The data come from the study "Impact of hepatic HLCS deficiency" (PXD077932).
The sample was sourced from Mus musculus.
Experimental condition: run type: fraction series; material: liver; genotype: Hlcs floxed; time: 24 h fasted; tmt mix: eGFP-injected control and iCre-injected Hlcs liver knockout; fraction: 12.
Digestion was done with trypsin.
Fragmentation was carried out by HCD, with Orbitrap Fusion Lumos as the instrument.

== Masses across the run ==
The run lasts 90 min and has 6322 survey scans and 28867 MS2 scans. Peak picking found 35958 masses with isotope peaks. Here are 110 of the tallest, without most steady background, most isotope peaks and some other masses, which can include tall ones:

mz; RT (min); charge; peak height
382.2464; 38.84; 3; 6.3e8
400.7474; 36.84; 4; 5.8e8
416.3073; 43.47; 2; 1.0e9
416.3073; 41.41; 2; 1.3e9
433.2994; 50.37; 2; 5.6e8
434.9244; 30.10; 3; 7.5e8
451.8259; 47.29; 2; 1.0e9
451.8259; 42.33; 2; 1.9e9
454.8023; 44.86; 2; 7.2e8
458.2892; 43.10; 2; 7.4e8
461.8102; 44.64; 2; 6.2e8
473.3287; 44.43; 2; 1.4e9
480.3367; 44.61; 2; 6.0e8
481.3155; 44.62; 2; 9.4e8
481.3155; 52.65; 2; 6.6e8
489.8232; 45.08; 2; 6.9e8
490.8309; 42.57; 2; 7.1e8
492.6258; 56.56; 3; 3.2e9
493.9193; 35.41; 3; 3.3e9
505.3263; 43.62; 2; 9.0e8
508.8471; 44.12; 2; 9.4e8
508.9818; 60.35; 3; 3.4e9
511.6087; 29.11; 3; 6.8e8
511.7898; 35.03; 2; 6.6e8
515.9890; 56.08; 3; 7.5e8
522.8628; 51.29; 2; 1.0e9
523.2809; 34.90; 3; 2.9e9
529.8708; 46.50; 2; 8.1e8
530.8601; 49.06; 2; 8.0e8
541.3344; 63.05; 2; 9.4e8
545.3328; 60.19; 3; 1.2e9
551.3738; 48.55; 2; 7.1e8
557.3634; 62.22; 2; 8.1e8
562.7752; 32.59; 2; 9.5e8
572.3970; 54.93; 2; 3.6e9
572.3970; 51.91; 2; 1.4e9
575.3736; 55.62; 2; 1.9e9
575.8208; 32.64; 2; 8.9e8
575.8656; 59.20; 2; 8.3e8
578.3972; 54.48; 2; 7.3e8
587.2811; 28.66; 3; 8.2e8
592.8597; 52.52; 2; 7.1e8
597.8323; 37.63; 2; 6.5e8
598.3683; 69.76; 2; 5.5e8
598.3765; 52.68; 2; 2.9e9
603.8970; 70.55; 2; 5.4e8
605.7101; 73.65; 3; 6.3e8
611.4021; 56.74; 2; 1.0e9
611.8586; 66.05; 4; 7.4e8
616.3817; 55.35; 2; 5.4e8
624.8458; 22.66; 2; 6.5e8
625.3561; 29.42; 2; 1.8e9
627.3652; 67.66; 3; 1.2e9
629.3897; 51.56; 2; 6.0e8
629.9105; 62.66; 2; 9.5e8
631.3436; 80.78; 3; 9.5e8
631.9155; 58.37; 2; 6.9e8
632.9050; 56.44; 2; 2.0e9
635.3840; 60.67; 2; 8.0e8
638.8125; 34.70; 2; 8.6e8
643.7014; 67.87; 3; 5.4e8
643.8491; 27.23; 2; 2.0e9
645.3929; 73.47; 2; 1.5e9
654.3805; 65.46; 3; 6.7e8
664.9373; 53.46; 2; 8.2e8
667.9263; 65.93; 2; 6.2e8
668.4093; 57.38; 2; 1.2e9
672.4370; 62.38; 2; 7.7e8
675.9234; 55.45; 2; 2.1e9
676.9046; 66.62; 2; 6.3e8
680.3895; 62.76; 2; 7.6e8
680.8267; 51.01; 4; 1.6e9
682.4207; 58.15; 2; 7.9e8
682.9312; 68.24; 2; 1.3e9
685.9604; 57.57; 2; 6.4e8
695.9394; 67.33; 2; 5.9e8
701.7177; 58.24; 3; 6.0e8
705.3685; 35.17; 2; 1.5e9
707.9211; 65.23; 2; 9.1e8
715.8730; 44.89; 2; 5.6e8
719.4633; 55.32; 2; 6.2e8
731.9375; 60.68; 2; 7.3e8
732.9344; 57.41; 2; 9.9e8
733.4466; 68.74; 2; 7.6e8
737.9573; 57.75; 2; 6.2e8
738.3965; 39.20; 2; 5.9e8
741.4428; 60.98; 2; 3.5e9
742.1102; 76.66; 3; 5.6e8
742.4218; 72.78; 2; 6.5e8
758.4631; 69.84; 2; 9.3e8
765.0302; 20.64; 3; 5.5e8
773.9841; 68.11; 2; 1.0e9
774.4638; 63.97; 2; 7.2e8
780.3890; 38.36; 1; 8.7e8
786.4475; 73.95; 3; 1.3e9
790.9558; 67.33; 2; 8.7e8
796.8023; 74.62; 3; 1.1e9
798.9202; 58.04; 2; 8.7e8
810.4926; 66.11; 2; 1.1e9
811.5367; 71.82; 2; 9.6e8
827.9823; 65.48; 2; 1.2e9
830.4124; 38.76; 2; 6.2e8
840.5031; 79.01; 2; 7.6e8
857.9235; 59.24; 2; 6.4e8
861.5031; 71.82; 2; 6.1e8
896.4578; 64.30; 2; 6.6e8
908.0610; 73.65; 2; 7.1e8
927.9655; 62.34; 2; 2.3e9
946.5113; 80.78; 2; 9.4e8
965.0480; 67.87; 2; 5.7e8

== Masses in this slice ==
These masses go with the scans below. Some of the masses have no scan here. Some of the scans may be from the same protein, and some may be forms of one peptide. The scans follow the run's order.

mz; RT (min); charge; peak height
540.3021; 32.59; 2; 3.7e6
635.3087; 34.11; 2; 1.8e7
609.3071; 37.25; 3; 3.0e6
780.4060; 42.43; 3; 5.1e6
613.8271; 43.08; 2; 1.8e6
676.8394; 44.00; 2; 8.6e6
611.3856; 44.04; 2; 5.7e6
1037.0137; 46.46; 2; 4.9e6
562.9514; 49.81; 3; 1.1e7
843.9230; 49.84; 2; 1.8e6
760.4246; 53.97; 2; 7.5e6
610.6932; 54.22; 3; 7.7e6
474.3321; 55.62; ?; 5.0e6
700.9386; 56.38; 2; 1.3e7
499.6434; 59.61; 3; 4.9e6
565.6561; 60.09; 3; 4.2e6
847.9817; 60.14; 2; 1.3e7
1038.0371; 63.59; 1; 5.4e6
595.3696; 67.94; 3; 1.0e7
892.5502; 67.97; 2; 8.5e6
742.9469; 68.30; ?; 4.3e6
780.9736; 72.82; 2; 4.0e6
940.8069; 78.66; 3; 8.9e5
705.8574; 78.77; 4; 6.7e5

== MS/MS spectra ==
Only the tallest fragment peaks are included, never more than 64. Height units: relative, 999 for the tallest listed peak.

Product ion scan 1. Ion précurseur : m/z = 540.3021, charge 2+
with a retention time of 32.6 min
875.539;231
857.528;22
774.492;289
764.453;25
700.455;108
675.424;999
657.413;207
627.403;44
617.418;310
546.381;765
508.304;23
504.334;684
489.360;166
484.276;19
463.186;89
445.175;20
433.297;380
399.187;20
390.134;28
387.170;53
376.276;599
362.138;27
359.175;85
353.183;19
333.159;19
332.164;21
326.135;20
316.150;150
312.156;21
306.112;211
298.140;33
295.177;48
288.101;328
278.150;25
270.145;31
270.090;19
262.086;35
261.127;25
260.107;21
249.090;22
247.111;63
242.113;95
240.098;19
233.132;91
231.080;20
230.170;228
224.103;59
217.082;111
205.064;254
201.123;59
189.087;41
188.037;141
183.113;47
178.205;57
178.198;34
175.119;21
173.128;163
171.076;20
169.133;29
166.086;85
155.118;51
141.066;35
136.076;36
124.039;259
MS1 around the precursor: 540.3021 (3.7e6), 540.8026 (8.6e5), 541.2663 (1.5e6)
Peak identities: 376.276 y1 | 489.360 y2 | 546.381 y3 | 675.424 y4 | 774.492 y5 | 875.539 y6 | 205.064 b2 | 306.112 b3 | 657.413 y4-H2O | 857.528 y6-H2O | 141.066 b2-CH4SO | 242.113 b3-CH4SO | 288.101 b3-H2O | 387.170 b4-H2O | 508.304 precursor-CH4SO++ | 173.128 int(TV-CO) | 183.113 int(TV-H2O) | 201.123 int(TV) | 231.080 int(M[Oxidation]T-H2O) | 249.090 int(M[Oxidation]T) | 230.170 intact tag
Putative IDs: {"GM[Oxidation]TVEGLK[TMT6plex]": 0.99}

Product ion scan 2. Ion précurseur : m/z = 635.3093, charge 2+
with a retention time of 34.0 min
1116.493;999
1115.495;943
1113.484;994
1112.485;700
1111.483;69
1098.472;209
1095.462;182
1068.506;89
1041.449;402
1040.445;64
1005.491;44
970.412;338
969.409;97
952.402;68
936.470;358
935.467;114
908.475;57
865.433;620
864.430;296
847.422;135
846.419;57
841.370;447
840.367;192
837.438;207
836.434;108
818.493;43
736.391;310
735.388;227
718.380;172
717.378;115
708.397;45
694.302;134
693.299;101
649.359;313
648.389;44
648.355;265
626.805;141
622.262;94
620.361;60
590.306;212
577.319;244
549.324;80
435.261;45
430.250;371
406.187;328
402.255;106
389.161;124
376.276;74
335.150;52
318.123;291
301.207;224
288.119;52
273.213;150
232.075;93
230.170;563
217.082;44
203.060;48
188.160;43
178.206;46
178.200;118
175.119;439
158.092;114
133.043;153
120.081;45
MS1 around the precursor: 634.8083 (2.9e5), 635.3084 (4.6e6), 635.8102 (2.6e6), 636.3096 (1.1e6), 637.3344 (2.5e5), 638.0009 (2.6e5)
Peak identities: 175.119 y1 | 335.150 y2 | 406.187 y3 | 622.262 y5 | 693.299 y6 | 840.367 y7 | 969.409 y8 | 301.207 b1 | 430.250 b2 | 577.319 b3 | 648.355 b4 | 735.388 b5 | 864.430 b6 | 935.467 b7 | 158.092 y1-NH3 | 318.123 y2-NH3 | 389.161 y3-NH3 | 717.378 b5-H2O | 846.419 b6-H2O | 273.213 a1 | 402.255 a2 | 549.324 a3 | 620.361 a4 | 836.434 a6 | 288.119 int(ASE) | 120.081 Imm-F | 133.043 Imm-C(cam) | 230.170 intact tag
Putative IDs: {"[TMT6plex]-AEFASEAC[Carbamidomethyl]R": 0.99}

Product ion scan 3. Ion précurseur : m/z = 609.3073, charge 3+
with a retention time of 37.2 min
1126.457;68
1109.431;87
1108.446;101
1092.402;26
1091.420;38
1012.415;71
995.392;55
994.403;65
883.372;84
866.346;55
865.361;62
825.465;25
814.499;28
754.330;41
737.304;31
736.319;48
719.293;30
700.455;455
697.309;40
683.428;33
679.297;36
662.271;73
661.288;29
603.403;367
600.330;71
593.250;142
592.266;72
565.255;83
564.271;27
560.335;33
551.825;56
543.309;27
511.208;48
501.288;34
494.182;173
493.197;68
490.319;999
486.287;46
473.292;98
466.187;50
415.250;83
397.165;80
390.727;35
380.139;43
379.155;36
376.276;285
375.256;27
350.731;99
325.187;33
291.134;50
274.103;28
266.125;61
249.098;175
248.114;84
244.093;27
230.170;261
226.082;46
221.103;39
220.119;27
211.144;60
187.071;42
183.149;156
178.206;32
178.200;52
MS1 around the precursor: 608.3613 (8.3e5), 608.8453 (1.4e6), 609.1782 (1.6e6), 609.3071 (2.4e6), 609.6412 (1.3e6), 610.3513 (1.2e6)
Peak identities: 376.276 y1 | 490.319 y2 | 603.403 y3 | 700.455 y4 | 350.731 y4++ | 814.499 y5 | 266.125 b2 | 397.165 b3 | 511.208 b4 | 697.309 b6 | 754.330 b7 | 883.372 b8 | 1012.415 b9 | 1126.457 b10 | 473.292 y2-NH3 | 683.428 y4-NH3 | 248.114 b2-H2O | 249.098 b2-NH3 | 379.155 b3-H2O | 380.139 b3-NH3 | 493.197 b4-H2O | 494.182 b4-NH3 | 592.266 b5-H2O | 593.250 b5-NH3 | 679.297 b6-H2O | 736.319 b7-H2O | 737.304 b7-NH3 | 865.361 b8-H2O | 866.346 b8-NH3 | 994.403 b9-H2O | 995.392 b9-NH3 | 1108.446 b10-H2O | 1109.431 b10-NH3 | 183.149 int(PL-CO) | 187.071 int(GE) | 211.144 int(PL) | 226.082 int(EN-H2O) | 244.093 int(EN) | 274.103 int(SGE) | 325.187 int(NPL) | 230.170 intact tag
Putative IDs: {"QHMNVSGEENPLNK[TMT6plex]": 0.99}

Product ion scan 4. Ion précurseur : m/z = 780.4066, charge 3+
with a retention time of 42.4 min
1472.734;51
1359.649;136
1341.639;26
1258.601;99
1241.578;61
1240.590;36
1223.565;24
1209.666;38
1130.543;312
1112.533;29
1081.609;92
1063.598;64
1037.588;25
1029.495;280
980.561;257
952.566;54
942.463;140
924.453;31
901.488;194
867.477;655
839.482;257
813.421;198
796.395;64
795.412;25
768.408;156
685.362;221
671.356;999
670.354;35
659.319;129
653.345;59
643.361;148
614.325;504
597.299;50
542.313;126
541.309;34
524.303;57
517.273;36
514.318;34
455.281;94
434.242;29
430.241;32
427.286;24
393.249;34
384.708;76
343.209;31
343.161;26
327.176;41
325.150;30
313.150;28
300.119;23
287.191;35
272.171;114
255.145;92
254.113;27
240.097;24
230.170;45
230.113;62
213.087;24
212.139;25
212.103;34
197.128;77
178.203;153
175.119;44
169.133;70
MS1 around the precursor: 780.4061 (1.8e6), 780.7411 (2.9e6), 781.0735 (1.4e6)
Peak identities: 175.119 y1 | 272.171 y2 | 343.209 y3 | 430.241 y4 | 517.273 y5 | 614.325 y6 | 685.362 y7 | 813.421 y8 | 942.463 y9 | 1029.495 y10 | 1130.543 y11 | 1258.601 y12 | 1359.649 y13 | 1472.734 y14 | 287.191 b1 | 455.281 b3 | 542.313 b4 | 671.356 b5 | 768.408 b6 | 867.477 b7 | 980.561 b8 | 1081.609 b9 | 1209.666 b10 | 255.145 y2-NH3 | 597.299 y6-NH3 | 795.412 y8-H2O | 796.395 y8-NH3 | 924.453 y9-H2O | 1112.533 y11-H2O | 1240.590 y12-H2O | 1241.578 y12-NH3 | 1341.639 y13-H2O | 524.303 b4-H2O | 653.345 b5-H2O | 1063.598 b9-H2O | 427.286 a3 | 514.318 a4 | 643.361 a5 | 839.482 a7 | 952.566 a8 | 169.133 int(PV-CO) | 197.128 int(PV) | 212.103 int(TQ-H2O) | 230.113 int(TQ) | 343.161 int(APSS) | 230.170 intact tag
Putative IDs: {"[TMT6plex]-GPASEPVLTQTSEQAPSSAPR": 0.99}

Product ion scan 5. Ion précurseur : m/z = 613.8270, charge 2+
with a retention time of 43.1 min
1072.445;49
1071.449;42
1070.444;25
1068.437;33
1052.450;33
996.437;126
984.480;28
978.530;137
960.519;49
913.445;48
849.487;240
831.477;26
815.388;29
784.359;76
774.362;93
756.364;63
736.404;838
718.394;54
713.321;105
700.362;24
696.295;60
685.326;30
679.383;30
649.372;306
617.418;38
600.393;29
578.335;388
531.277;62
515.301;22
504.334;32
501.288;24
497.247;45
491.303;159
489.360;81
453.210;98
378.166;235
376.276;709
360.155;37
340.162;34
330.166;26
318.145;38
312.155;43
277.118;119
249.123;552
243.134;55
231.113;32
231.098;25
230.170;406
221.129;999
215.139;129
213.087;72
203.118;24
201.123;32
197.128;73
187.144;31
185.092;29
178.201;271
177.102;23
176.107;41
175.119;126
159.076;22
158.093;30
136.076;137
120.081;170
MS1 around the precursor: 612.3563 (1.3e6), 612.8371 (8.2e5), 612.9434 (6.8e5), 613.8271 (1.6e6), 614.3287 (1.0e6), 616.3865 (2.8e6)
Peak identities: 376.276 y1 | 491.303 y2 | 578.335 y3 | 649.372 y4 | 736.404 y5 | 849.487 y6 | 978.530 y7 | 249.123 b2 | 378.166 b3 | 718.394 y5-H2O | 831.477 y6-H2O | 960.519 y7-H2O | 231.113 b2-H2O | 360.155 b3-H2O | 221.129 a2 | 159.076 int(SA) | 201.123 int(IS) | 215.139 int(EI-CO) | 243.134 int(EI) | 277.118 int(FE) | 312.155 int(EIS-H2O) | 330.166 int(EIS) | 120.081 Imm-F | 230.170 intact tag
Putative IDs: {"TFEISASDK[TMT6plex]": 0.99}

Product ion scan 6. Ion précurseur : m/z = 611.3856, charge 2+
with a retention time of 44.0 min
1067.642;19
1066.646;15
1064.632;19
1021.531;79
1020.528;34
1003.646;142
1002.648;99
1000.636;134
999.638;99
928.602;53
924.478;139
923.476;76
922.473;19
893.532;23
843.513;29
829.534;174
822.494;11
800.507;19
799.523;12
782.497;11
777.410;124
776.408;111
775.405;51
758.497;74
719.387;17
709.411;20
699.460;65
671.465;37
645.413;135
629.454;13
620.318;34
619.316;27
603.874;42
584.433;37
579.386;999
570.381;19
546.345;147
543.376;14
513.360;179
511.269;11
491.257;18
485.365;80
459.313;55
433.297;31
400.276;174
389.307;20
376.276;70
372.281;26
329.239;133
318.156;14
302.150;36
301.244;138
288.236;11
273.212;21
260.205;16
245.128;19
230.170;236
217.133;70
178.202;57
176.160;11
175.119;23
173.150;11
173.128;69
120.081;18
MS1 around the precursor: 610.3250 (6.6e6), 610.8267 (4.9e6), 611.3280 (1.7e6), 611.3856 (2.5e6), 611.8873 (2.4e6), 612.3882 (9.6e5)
Peak identities: 376.276 y1 | 709.411 y4 | 822.494 y5 | 893.532 y6 | 329.239 b1 | 400.276 b2 | 513.360 b3 | 699.460 b5 | 459.313 y2-CH4SO | 546.345 y3-CH4SO | 645.413 y4-CH4SO | 758.497 y5-CH4SO | 829.534 y6-CH4SO | 782.497 b6-CH4SO | 301.244 a1 | 372.281 a2 | 485.365 a3 | 671.465 a5 | 579.386 precursor-CH4SO++ | 230.170 intact tag
Putative IDs: {"[TMT6plex]-VAIVSM[Oxidation]K[TMT6plex]": 0.99}

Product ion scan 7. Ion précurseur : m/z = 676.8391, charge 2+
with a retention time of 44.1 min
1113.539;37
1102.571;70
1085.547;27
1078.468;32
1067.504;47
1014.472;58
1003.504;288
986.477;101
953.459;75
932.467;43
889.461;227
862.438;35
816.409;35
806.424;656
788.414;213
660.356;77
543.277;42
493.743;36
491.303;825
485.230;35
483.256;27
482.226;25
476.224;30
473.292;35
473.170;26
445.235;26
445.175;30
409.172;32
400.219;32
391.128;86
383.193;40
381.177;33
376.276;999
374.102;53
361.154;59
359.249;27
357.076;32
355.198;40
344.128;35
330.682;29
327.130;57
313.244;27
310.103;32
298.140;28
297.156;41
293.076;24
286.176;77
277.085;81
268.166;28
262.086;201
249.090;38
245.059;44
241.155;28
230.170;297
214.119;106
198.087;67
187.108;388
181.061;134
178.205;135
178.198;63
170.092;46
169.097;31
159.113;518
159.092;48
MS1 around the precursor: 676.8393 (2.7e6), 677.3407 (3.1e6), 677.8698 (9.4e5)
Peak identities: 376.276 y1 | 491.303 y2 | 806.424 y4 | 953.459 y5 | 1067.504 y6 | 187.108 b2 | 286.176 b3 | 400.219 b4 | 359.249 y1-NH3 | 473.292 y2-H2O | 660.356 y3-NH3 | 788.414 y4-H2O | 889.461 y5-CH4SO | 1003.504 y6-CH4SO | 1102.571 y7-CH4SO | 169.097 b2-H2O | 268.166 b3-H2O | 383.193 b4-NH3 | 483.256 b5-CH4SO | 159.113 a2 | 214.119 int(VN) | 249.090 int(M[Oxidation]E-CO) | 262.086 int(NM[Oxidation]) | 277.085 int(M[Oxidation]E) | 361.154 int(VNM[Oxidation]) | 391.128 int(NM[Oxidation]E) | 159.092 Imm-W | 230.170 intact tag
Putative IDs: {"SVVNM[Oxidation]EWDK[TMT6plex]": 0.99}

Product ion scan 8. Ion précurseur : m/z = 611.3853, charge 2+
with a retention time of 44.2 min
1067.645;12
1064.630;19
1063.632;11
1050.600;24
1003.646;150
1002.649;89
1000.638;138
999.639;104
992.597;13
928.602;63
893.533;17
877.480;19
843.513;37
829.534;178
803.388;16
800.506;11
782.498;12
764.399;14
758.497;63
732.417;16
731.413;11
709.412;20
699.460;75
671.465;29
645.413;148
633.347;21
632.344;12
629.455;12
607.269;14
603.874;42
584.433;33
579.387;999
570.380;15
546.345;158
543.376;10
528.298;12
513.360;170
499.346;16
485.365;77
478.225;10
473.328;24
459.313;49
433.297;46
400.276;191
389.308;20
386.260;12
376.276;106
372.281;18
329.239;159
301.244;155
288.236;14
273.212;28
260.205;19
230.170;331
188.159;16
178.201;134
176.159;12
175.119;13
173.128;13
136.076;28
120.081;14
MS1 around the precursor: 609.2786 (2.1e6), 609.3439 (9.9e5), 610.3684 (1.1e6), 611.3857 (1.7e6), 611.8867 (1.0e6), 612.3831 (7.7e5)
The same precursor as scan 6 and at about the same time. Recurring here: that scan's b1, b2, b3, b5, y1, y4 and y6.
Peak identities: 376.276 y1 | 709.412 y4 | 893.533 y6 | 329.239 b1 | 400.276 b2 | 513.360 b3 | 699.460 b5 | 459.313 y2-CH4SO | 546.345 y3-CH4SO | 645.413 y4-CH4SO | 758.497 y5-CH4SO | 829.534 y6-CH4SO | 782.498 b6-CH4SO | 301.244 a1 | 372.281 a2 | 485.365 a3 | 671.465 a5 | 579.387 precursor-CH4SO++ | 230.170 intact tag
Putative IDs: {"[TMT6plex]-VAIVSM[Oxidation]K[TMT6plex]": 0.98}

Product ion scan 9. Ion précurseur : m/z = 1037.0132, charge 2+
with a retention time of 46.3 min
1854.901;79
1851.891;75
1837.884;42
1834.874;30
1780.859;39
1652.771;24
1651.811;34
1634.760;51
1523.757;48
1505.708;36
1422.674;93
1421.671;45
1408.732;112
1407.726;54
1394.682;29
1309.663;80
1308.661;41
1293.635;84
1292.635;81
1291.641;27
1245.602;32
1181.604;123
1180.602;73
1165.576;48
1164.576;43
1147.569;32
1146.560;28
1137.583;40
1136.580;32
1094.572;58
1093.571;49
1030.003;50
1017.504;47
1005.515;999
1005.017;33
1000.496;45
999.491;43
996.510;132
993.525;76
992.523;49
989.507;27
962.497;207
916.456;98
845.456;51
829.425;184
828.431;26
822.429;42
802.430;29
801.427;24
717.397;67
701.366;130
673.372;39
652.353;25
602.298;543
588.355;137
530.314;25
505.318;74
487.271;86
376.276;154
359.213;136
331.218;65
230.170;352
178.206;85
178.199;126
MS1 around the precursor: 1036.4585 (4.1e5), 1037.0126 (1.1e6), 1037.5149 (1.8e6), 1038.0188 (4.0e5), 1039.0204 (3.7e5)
Peak identities: 376.276 y1 | 505.318 y2 | 652.353 y3 | 359.213 b1 | 487.271 b2 | 602.298 b3 | 701.366 b4 | 829.425 b5 | 916.456 b6 | 1017.504 b7 | 1164.576 b8 | 1292.635 b9 | 1421.671 b10 | 588.355 y3-CH4SO | 717.397 y4-CH4SO | 845.456 y5-CH4SO | 992.523 y6-CH4SO | 1093.571 y7-CH4SO | 1180.602 y8-CH4SO | 1308.661 y9-CH4SO | 1407.726 y10-CH4SO | 999.491 b7-H2O | 1146.560 b8-H2O | 331.218 a1 | 673.372 a4 | 801.427 a5 | 989.507 a7 | 1136.580 a8 | 1005.017 precursor-CH4SO++ | 230.170 intact tag | 1000.496 b7-H2O isotope | 1094.572 y7-CH4SO isotope | 1137.583 a8 isotope | 1147.569 b8-H2O isotope | 1165.576 b8 isotope | 1293.635 b9 isotope
Putative IDs: {"[TMT6plex]-EQDVQSTFQEM[Oxidation]EK[TMT6plex]": 0.99}

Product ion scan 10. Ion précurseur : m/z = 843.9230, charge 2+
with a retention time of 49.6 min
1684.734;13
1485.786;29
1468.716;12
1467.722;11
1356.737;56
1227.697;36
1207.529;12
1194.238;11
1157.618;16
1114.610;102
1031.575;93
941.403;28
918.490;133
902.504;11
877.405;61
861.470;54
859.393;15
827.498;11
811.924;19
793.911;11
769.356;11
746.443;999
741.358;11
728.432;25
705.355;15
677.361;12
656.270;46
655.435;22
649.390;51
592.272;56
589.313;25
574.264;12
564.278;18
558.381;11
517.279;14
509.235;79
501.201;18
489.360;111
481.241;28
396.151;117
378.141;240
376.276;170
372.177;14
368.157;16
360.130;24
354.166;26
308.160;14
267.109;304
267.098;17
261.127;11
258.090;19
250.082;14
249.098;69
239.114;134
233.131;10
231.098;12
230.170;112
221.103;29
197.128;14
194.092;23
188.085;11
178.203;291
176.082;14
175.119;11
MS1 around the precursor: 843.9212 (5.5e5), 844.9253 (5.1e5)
Peak identities: 376.276 y1 | 489.360 y2 | 649.390 y3 | 746.443 y4 | 861.470 y5 | 918.490 y6 | 1031.575 y7 | 267.109 b2 | 396.151 b3 | 509.235 b4 | 656.270 b5 | 769.356 b6 | 941.403 b8 | 728.432 y4-H2O | 1114.610 y8-CH4SO | 1227.697 y9-CH4SO | 1356.737 y10-CH4SO | 1485.786 y11-CH4SO | 249.098 b2-H2O | 378.141 b3-H2O | 592.272 b5-CH4SO | 705.355 b6-CH4SO | 877.405 b8-CH4SO | 239.114 a2 | 368.157 a3 | 481.241 a4 | 741.358 a6 | 811.924 precursor-CH4SO++ | 233.131 int(LM[Oxidation]-CO) | 258.090 int(PC[Carbamidomethyl]) | 261.127 int(LM[Oxidation]) | 354.166 int(EEL-H2O) | 372.177 int(EEL) | 230.170 intact tag
Putative IDs: {"HEELM[Oxidation]LGDPC[Carbamidomethyl]LK[TMT6plex]": 0.99}

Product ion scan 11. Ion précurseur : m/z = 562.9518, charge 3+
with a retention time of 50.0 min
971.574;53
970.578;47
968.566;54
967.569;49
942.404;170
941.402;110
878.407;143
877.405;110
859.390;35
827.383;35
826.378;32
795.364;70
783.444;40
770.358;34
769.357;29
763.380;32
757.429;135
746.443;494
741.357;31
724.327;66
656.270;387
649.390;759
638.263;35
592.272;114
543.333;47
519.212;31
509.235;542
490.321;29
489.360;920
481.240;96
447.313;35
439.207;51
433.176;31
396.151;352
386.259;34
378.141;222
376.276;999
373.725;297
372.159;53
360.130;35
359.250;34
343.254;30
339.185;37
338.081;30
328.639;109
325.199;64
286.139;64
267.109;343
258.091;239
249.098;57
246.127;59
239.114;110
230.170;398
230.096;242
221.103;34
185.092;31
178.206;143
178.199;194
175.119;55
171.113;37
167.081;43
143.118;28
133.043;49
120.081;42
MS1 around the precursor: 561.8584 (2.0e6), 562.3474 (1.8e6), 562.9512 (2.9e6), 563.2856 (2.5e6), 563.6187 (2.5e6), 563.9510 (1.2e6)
The same neutral mass as scan 10, in a different charge state and at about the same time. Recurring here: that scan's b4, b5, b6, b8, y1, y2, y3 and y4.
Peak identities: 376.276 y1 | 489.360 y2 | 649.390 y3 | 325.199 y3++ | 746.443 y4 | 373.725 y4++ | 267.109 b2 | 396.151 b3 | 509.235 b4 | 656.270 b5 | 328.639 b5++ | 769.357 b6 | 826.378 b7 | 941.402 b8 | 359.250 y1-NH3 | 249.098 b2-H2O | 378.141 b3-H2O | 592.272 b5-CH4SO | 638.263 b5-H2O | 877.405 b8-CH4SO | 239.114 a2 | 481.240 a4 | 741.357 a6 | 143.118 int(LG-CO) | 171.113 int(LG) | 230.096 int(PC[Carbamidomethyl]-CO) | 258.091 int(PC[Carbamidomethyl]) | 286.139 int(LGD) | 433.176 int(M[Oxidation]LGD) | 519.212 int(EELM[Oxidation]) | 133.043 Imm-C(cam) | 230.170 intact tag
Putative IDs: {"HEELM[Oxidation]LGDPC[Carbamidomethyl]LK[TMT6plex]": 0.99}

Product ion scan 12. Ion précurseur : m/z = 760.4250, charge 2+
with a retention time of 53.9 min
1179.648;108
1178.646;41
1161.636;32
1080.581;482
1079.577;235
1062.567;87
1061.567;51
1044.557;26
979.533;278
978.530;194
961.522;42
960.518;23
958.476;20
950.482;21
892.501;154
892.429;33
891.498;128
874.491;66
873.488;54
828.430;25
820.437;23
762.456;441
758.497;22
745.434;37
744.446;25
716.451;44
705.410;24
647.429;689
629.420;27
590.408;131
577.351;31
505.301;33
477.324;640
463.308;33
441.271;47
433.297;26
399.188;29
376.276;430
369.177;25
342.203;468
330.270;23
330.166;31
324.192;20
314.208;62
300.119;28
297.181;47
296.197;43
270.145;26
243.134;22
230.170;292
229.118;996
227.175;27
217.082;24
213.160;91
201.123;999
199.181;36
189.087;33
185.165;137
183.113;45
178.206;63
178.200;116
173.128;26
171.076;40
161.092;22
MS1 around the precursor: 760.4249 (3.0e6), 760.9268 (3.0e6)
Peak identities: 376.276 y1 | 477.324 y2 | 590.408 y3 | 647.429 y4 | 762.456 y5 | 891.498 y6 | 978.530 y7 | 1079.577 y8 | 1178.646 y9 | 229.118 b2 | 342.203 b3 | 441.271 b4 | 629.420 y4-H2O | 744.446 y5-H2O | 745.434 y5-NH3 | 873.488 y6-H2O | 960.518 y7-H2O | 1061.567 y8-H2O | 324.192 b3-H2O | 201.123 a2 | 314.208 a3 | 161.092 int(TS-CO) | 171.076 int(TS-H2O) | 185.165 int(LV-CO) | 189.087 int(TS) | 199.181 int(IL-CO) | 213.160 int(LV) | 217.082 int(SE) | 227.175 int(IL) | 230.170 intact tag
Putative IDs: {"DILVTSEDGITK[TMT6plex]": 0.99}

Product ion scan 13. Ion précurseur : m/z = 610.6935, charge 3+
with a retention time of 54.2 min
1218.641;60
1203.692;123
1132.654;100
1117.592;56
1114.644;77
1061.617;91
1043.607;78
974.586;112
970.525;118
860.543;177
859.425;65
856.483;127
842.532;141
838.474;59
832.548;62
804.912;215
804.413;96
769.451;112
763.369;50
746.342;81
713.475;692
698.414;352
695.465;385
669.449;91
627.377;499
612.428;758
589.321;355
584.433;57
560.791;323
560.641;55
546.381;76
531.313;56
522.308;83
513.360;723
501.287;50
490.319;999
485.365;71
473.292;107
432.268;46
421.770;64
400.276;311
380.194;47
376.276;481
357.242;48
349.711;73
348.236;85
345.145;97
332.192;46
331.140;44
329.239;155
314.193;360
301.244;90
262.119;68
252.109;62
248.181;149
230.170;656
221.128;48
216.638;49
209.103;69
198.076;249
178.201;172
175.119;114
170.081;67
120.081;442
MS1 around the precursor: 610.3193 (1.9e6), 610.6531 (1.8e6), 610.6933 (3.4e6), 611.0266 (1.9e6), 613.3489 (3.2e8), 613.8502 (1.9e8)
Peak identities: 376.276 y1 | 490.319 y2 | 627.377 y3 | 314.193 y3++ | 698.414 y4 | 349.711 y4++ | 769.451 y5 | 856.483 y6 | 970.525 y7 | 1117.592 y8 | 1218.641 y9 | 329.239 b1 | 400.276 b2 | 513.360 b3 | 612.428 b4 | 713.475 b5 | 860.543 b6 | 974.586 b7 | 1061.617 b8 | 1132.654 b9 | 1203.692 b10 | 473.292 y2-NH3 | 838.474 y6-H2O | 695.465 b5-H2O | 842.532 b6-H2O | 1043.607 b8-H2O | 1114.644 b9-H2O | 301.244 a1 | 485.365 a3 | 584.433 a4 | 832.548 a6 | 209.103 int(AH) | 252.109 int(HN) | 262.119 int(FN) | 120.081 Imm-F | 230.170 intact tag
Putative IDs: {"[TMT6plex]-VALVTFNSAAHNK[TMT6plex]": 0.99}

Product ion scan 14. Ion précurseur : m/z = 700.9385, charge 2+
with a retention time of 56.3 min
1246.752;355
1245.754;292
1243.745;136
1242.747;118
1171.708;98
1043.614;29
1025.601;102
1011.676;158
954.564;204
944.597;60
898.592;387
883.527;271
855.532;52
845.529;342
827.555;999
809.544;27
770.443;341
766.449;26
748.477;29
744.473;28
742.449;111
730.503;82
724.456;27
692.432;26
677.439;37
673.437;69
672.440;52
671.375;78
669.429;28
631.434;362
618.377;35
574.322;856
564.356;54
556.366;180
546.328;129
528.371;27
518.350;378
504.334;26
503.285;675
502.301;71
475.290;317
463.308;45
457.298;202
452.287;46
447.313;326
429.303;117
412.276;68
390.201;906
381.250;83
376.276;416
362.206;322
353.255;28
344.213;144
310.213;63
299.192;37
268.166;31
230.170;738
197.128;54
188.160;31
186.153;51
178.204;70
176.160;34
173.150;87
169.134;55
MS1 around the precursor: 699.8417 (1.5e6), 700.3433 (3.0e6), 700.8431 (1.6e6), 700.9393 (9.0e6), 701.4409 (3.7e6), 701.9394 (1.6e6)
Peak identities: 376.276 y1 | 447.313 y2 | 518.350 y3 | 631.434 y4 | 730.503 y5 | 827.555 y6 | 898.592 y7 | 1011.676 y8 | 390.201 b1 | 503.285 b2 | 574.322 b3 | 671.375 b4 | 770.443 b5 | 883.527 b6 | 954.564 b7 | 1025.601 b8 | 429.303 y2-H2O | 362.206 a1 | 475.290 a2 | 546.328 a3 | 742.449 a5 | 855.532 a6 | 692.432 precursor-NH3++ | 169.134 int(PV-CO) | 197.128 int(PV) | 268.166 int(APV) | 310.213 int(PVL) | 381.250 int(IAPV) | 452.287 int(PVLAA) | 230.170 intact tag
Putative IDs: {"[TMT6plex]-C[Carbamidomethyl]IAPVLAAK[TMT6plex]": 0.99}

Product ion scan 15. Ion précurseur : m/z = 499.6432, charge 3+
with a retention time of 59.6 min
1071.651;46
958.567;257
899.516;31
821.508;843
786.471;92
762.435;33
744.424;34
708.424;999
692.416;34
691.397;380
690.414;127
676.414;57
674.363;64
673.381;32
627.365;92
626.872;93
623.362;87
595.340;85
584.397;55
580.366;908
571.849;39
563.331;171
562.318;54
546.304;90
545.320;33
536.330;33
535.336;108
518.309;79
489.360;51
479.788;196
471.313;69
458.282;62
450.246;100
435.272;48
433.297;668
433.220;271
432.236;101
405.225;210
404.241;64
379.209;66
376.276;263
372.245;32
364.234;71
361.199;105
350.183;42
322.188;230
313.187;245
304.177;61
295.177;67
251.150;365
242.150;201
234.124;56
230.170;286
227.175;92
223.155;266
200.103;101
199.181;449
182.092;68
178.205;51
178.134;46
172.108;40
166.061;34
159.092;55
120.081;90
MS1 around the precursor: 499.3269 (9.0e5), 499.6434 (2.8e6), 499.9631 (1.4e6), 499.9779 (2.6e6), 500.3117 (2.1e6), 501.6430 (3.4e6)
Peak identities: 376.276 y1 | 433.297 y2 | 580.366 y3 | 708.424 y4 | 821.508 y5 | 958.567 y6 | 479.788 y6++ | 1071.651 y7 | 536.330 y7++ | 571.849 y8++ | 692.416 y10++ | 227.175 b2 | 676.414 b6 | 690.414 y4-H2O | 691.397 y4-NH3 | 627.365 y9-NH3++ | 199.181 a2 | 172.108 int(QA-CO) | 200.103 int(QA) | 223.155 int(LH-CO) | 242.150 int(LQ) | 251.150 int(LH) | 313.187 int(LQA) | 322.188 int(ALH) | 364.234 int(LHL) | 379.209 int(HLQ) | 435.272 int(ALHL) | 450.246 int(QALH) | 120.081 Imm-F | 230.170 intact tag
Putative IDs: {"ILQALHLQFGK[TMT6plex]": 0.99}

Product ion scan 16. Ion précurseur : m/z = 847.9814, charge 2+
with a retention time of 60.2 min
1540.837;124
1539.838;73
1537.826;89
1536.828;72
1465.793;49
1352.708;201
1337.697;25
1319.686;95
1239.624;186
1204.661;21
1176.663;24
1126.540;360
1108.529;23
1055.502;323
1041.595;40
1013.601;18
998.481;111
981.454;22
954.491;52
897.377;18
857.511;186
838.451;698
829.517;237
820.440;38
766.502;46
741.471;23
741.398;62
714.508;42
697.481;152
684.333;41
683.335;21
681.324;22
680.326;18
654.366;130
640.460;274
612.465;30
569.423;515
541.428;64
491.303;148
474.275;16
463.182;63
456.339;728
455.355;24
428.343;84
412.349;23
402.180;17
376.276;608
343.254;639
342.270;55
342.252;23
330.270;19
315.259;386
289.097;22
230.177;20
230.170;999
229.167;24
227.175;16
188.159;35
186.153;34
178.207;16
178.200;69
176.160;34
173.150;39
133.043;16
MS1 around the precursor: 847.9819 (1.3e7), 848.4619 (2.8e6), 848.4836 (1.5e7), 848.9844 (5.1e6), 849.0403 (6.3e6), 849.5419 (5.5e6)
Peak identities: 376.276 y1 | 491.303 y2 | 654.366 y3 | 741.398 y4 | 838.451 y5 | 998.481 y6 | 1055.502 y7 | 1126.540 y8 | 1239.624 y9 | 1352.708 y10 | 343.254 b1 | 456.339 b2 | 569.423 b3 | 640.460 b4 | 697.481 b5 | 857.511 b6 | 1041.595 b8 | 1204.661 b9 | 1319.686 b10 | 474.275 y2-NH3 | 820.440 y5-H2O | 981.454 y6-NH3 | 1108.529 y8-H2O | 315.259 a1 | 428.343 a2 | 541.428 a3 | 612.465 a4 | 829.517 a6 | 1013.601 a8 | 1176.663 a9 | 227.175 int(LL) | 289.097 int(AGC[Carbamidomethyl]) | 402.180 int(LAGC[Carbamidomethyl]) | 463.182 int(PSYD) | 133.043 Imm-C(cam) | 230.170 intact tag
Putative IDs: {"[TMT6plex]-ILLAGC[Carbamidomethyl]PSYDK[TMT6plex]": 0.99}

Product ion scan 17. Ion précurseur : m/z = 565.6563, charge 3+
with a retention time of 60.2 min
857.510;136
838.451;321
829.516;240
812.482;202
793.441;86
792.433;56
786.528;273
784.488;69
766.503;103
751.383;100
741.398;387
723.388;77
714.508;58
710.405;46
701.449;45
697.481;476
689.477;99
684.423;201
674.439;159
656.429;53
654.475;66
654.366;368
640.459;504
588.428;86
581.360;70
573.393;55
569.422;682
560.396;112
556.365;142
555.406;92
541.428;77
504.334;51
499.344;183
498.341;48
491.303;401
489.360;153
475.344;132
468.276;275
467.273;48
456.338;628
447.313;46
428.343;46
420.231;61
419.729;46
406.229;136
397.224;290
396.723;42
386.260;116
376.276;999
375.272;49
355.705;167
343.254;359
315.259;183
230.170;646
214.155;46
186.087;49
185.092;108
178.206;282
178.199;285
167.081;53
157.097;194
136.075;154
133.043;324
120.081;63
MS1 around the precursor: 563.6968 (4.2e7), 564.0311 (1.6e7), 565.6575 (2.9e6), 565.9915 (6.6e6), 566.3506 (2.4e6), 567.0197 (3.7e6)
The same neutral mass as scan 16, at another charge and at about the same time. The peaks in common include scan 16's b4, b5, b6, y1, y2, y3, y4 and y5.
Peak identities: 376.276 y1 | 491.303 y2 | 654.366 y3 | 741.398 y4 | 838.451 y5 | 419.729 y5++ | 343.254 b1 | 456.338 b2 | 569.422 b3 | 640.459 b4 | 697.481 b5 | 857.510 b6 | 723.388 y4-H2O | 315.259 a1 | 428.343 a2 | 541.428 a3 | 829.516 a6 | 157.097 int(PS-CO) | 167.081 int(PS-H2O) | 185.092 int(PS) | 133.043 Imm-C(cam) | 136.075 Imm-Y | 230.170 intact tag
Putative IDs: {"[TMT6plex]-ILLAGC[Carbamidomethyl]PSYDK[TMT6plex]": 0.99}

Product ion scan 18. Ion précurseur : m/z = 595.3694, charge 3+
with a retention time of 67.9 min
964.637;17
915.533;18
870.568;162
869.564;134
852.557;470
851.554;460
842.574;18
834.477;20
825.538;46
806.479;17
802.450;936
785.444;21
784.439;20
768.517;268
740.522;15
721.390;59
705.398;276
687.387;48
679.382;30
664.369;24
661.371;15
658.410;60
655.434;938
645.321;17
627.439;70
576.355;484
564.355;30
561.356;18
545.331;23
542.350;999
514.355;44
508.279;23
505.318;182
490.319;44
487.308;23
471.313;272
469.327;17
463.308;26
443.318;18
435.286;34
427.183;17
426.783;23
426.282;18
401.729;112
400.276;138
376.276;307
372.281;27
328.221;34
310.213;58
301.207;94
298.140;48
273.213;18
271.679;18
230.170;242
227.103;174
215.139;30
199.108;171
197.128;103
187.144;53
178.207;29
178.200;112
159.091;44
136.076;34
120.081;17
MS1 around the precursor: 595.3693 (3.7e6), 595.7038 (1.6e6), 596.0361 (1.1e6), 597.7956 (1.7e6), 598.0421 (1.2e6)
Peak identities: 376.276 y1 | 505.318 y2 | 576.355 y3 | 705.398 y4 | 802.450 y5 | 401.729 y5++ | 915.533 y6 | 301.207 b1 | 400.276 b2 | 471.313 b3 | 542.350 b4 | 655.434 b5 | 768.517 b6 | 869.564 b7 | 487.308 y2-H2O | 687.387 y4-H2O | 784.439 y5-H2O | 851.554 b7-H2O | 964.637 b8-H2O | 273.213 a1 | 372.281 a2 | 443.318 a3 | 514.355 a4 | 627.439 a5 | 740.522 a6 | 187.144 int(LT-CO) | 197.128 int(LT-H2O) | 199.108 int(PE-CO) | 215.139 int(LT) | 227.103 int(PE) | 298.140 int(PEA) | 310.213 int(LLT-H2O) | 328.221 int(LLT) | 427.183 int(PEAE) | 230.170 intact tag | 852.557 b7-H2O isotope
Putative IDs: {"[TMT6plex]-AVAALLTIPEAEK[TMT6plex]": 0.99}

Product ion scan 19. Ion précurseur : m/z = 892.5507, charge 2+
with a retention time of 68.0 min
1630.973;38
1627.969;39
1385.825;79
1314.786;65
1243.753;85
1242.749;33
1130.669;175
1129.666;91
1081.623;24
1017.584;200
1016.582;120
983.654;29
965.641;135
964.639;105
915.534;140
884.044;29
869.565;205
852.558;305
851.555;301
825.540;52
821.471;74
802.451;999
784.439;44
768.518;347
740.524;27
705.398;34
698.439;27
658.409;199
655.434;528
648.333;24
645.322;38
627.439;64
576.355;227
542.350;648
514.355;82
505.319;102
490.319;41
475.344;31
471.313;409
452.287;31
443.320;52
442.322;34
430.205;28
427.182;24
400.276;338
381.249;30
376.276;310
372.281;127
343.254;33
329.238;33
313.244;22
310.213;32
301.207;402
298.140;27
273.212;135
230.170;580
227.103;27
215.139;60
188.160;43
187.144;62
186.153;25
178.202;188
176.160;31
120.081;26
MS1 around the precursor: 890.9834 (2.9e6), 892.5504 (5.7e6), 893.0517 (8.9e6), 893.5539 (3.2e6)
Same neutral mass as scan 18, at another charge and at about the same time. Recurring here: scan 18's b6, b7, y1, y2, y3, y4, y5 and y6.
Peak identities: 376.276 y1 | 505.319 y2 | 576.355 y3 | 705.398 y4 | 802.451 y5 | 915.534 y6 | 1016.582 y7 | 1129.666 y8 | 1242.749 y9 | 301.207 b1 | 400.276 b2 | 471.313 b3 | 542.350 b4 | 655.434 b5 | 768.518 b6 | 869.565 b7 | 784.439 y5-H2O | 851.555 b7-H2O | 964.639 b8-H2O | 273.212 a1 | 372.281 a2 | 443.320 a3 | 514.355 a4 | 627.439 a5 | 740.524 a6 | 884.044 precursor-NH3++ | 187.144 int(LT-CO) | 215.139 int(LT) | 227.103 int(PE) | 298.140 int(PEA) | 427.182 int(PEAE) | 230.170 intact tag | 852.558 b7-H2O isotope
Putative IDs: {"[TMT6plex]-AVAALLTIPEAEK[TMT6plex]": 0.99}

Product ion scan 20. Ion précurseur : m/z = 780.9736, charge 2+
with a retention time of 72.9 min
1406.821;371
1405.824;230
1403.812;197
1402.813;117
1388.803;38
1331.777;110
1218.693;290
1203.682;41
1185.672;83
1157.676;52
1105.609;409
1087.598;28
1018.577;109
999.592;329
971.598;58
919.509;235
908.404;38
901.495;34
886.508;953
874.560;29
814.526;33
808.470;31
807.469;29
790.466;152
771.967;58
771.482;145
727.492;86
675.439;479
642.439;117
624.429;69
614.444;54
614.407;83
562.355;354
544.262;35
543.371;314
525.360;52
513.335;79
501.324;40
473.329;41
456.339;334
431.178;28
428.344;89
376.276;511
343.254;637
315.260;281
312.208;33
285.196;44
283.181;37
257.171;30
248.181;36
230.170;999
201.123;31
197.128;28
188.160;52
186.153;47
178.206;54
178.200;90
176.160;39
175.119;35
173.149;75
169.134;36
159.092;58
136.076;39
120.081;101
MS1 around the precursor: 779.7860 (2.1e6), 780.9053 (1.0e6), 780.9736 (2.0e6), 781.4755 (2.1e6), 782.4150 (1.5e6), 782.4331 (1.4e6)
Peak identities: 376.276 y1 | 562.355 y2 | 675.439 y3 | 790.466 y4 | 919.509 y5 | 1018.577 y6 | 1105.609 y7 | 1218.693 y8 | 343.254 b1 | 456.339 b2 | 543.371 b3 | 642.439 b4 | 771.482 b5 | 886.508 b6 | 999.592 b7 | 1185.672 b8 | 901.495 y5-H2O | 1087.598 y7-H2O | 525.360 b3-H2O | 624.429 b4-H2O | 315.260 a1 | 428.344 a2 | 614.444 a4 | 971.598 a7 | 1157.676 a8 | 771.967 precursor-H2O++ | 201.123 int(IS) | 431.178 int(SVED) | 159.092 Imm-W | 230.170 intact tag
Putative IDs: {"[TMT6plex]-LISVEDLWK[TMT6plex]": 0.99}

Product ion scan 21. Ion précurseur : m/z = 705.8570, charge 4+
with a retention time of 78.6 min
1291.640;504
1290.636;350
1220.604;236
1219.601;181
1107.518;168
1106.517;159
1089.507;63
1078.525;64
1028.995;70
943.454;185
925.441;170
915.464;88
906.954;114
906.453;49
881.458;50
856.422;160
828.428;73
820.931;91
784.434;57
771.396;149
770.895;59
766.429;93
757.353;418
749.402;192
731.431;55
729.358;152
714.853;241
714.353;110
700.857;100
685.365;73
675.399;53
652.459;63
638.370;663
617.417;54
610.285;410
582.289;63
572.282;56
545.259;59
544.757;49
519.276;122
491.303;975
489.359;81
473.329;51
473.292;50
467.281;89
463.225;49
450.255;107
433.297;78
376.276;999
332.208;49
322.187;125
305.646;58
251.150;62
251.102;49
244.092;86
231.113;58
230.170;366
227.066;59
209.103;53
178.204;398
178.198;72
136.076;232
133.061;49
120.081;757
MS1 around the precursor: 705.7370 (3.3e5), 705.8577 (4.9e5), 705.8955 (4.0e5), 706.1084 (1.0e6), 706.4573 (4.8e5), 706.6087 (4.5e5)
Peak identities: 376.276 y1 | 491.303 y2 | 638.370 y3 | 766.429 y4 | 881.458 y5 | 450.255 b2 | 610.285 b3 | 757.353 b4 | 856.422 b5 | 943.454 b6 | 1106.517 b7 | 1219.601 b8 | 1290.636 b9 | 714.353 b10++ | 770.895 b11++ | 906.453 b14++ | 473.292 y2-H2O | 749.402 y4-NH3 | 1107.518 y7-NH3 | 925.441 b6-H2O | 582.289 a3 | 729.358 a4 | 828.428 a5 | 915.464 a6 | 1078.525 a7 | 209.103 int(AH) | 244.092 int(DQ) | 251.102 int(SY) | 251.150 int(HL) | 322.187 int(LAH) | 120.081 Imm-F | 136.076 Imm-Y | 230.170 intact tag | 1220.604 b8 isotope | 1291.640 b9 isotope
Putative IDs: {"[TMT6plex]-GYC[Carbamidomethyl]FVSYLAHLVGDQDQFDK[TMT6plex]": 0.99}

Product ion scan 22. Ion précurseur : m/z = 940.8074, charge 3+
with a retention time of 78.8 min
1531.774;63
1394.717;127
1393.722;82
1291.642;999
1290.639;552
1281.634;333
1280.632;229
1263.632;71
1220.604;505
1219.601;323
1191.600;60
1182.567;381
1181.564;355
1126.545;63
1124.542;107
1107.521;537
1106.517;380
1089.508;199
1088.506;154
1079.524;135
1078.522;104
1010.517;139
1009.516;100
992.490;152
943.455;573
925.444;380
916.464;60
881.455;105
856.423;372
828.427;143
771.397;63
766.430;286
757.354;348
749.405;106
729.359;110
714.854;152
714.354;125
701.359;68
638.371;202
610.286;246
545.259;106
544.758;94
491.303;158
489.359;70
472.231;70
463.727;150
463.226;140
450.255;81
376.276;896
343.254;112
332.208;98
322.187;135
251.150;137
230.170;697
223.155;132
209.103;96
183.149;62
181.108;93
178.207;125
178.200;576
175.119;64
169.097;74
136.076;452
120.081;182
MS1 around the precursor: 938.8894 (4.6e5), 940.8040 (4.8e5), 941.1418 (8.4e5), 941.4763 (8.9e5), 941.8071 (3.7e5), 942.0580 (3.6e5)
The same neutral mass as scan 21, at another charge and at about the same time. The peaks in common include that scan's b8, b9, b10++, y1, y2, y3, y4 and y5.
Peak identities: 376.276 y1 | 491.303 y2 | 638.371 y3 | 766.430 y4 | 881.455 y5 | 1009.516 y6 | 1124.542 y7 | 1181.564 y8 | 1280.632 y9 | 1393.722 y10 | 450.255 b2 | 610.286 b3 | 757.354 b4 | 856.423 b5 | 943.455 b6 | 1106.517 b7 | 1219.601 b8 | 1290.639 b9 | 714.354 b10++ | 749.405 y4-NH3 | 992.490 y6-NH3 | 1107.521 y7-NH3 | 925.444 b6-H2O | 1088.506 b7-H2O | 729.359 a4 | 828.427 a5 | 1078.522 a7 | 1191.600 a8 | 181.108 int(AH-CO) | 209.103 int(AH) | 223.155 int(HL-CO) | 251.150 int(HL) | 322.187 int(LAH) | 120.081 Imm-F | 136.076 Imm-Y | 230.170 intact tag | 714.854 b10++ isotope | 1079.524 a7 isotope | 1089.508 b7-H2O isotope | 1182.567 y8 isotope | 1281.634 y9 isotope | 1394.717 y10 isotope
Putative IDs: {"[TMT6plex]-GYC[Carbamidomethyl]FVSYLAHLVGDQDQFDK[TMT6plex]": 0.99}

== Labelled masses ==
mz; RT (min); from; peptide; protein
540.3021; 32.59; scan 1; GM[Oxidation]TVEGLK[TMT6plex]; Eprs1
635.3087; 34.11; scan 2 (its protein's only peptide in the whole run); [TMT6plex]-AEFASEAC[Carbamidomethyl]R; Selenof (rests on one peptide)
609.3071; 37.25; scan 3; QHMNVSGEENPLNK[TMT6plex]; Rnpep
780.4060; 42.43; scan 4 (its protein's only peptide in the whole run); [TMT6plex]-GPASEPVLTQTSEQAPSSAPR; Ptprd (rests on one peptide)
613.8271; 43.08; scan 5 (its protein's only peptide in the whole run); TFEISASDK[TMT6plex]; Swap70 (rests on one peptide)
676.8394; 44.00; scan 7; SVVNM[Oxidation]EWDK[TMT6plex]; Eprs1
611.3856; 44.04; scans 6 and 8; [TMT6plex]-VAIVSM[Oxidation]K[TMT6plex]; Gne
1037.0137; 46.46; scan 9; [TMT6plex]-EQDVQSTFQEM[Oxidation]EK[TMT6plex]; Cbr4
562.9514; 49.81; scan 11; HEELM[Oxidation]LGDPC[Carbamidomethyl]LK[TMT6plex]; Eprs1
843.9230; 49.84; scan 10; HEELM[Oxidation]LGDPC[Carbamidomethyl]LK[TMT6plex]; Eprs1
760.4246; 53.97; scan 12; DILVTSEDGITK[TMT6plex]; Eci2 (or a close relative)
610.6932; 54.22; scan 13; [TMT6plex]-VALVTFNSAAHNK[TMT6plex]; Cand1
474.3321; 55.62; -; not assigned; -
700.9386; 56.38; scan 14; [TMT6plex]-C[Carbamidomethyl]IAPVLAAK[TMT6plex]; Gatd3
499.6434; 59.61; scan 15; ILQALHLQFGK[TMT6plex]; Gne
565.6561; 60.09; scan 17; [TMT6plex]-ILLAGC[Carbamidomethyl]PSYDK[TMT6plex]; Gne
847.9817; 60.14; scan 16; [TMT6plex]-ILLAGC[Carbamidomethyl]PSYDK[TMT6plex]; Gne
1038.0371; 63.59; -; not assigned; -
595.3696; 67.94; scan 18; [TMT6plex]-AVAALLTIPEAEK[TMT6plex]; Cand1
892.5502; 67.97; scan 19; [TMT6plex]-AVAALLTIPEAEK[TMT6plex]; Cand1
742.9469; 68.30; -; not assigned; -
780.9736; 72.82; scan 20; [TMT6plex]-LISVEDLWK[TMT6plex]; Stim1
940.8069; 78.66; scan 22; [TMT6plex]-GYC[Carbamidomethyl]FVSYLAHLVGDQDQFDK[TMT6plex]; Rnpep
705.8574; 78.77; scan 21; [TMT6plex]-GYC[Carbamidomethyl]FVSYLAHLVGDQDQFDK[TMT6plex]; Rnpep

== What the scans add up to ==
- Scans 1, 7, 10 and 11: 3 peptides of Bifunctional glutamate/proline--tRNA ligase (Eprs1, Q8CGC7). These scans cover residues 465-472, 483-491 and 651-662 of its 1512 residues.
- Scans 3, 21 and 22: 2 peptides of Aminopeptidase B (Rnpep, Q8VCT3). These scans cover residues 381-394 and 417-436 of its 650 residues.
- Scans 6, 8, 15, 16 and 17: 3 peptides of Bifunctional UDP-N-acetylglucosamine 2-epimerase/N-acetylmannosamine kinase (Gne, Q91WG8). These scans cover residues 178-188, 343-353 and 421-427 of its 722 residues.
- Scans 13, 18 and 19: 2 peptides of Cullin-associated NEDD8-dissociated protein 1 (Cand1, Q6ZQ38). These scans cover residues 1025-1037 and 1179-1191 of its 1230 residues.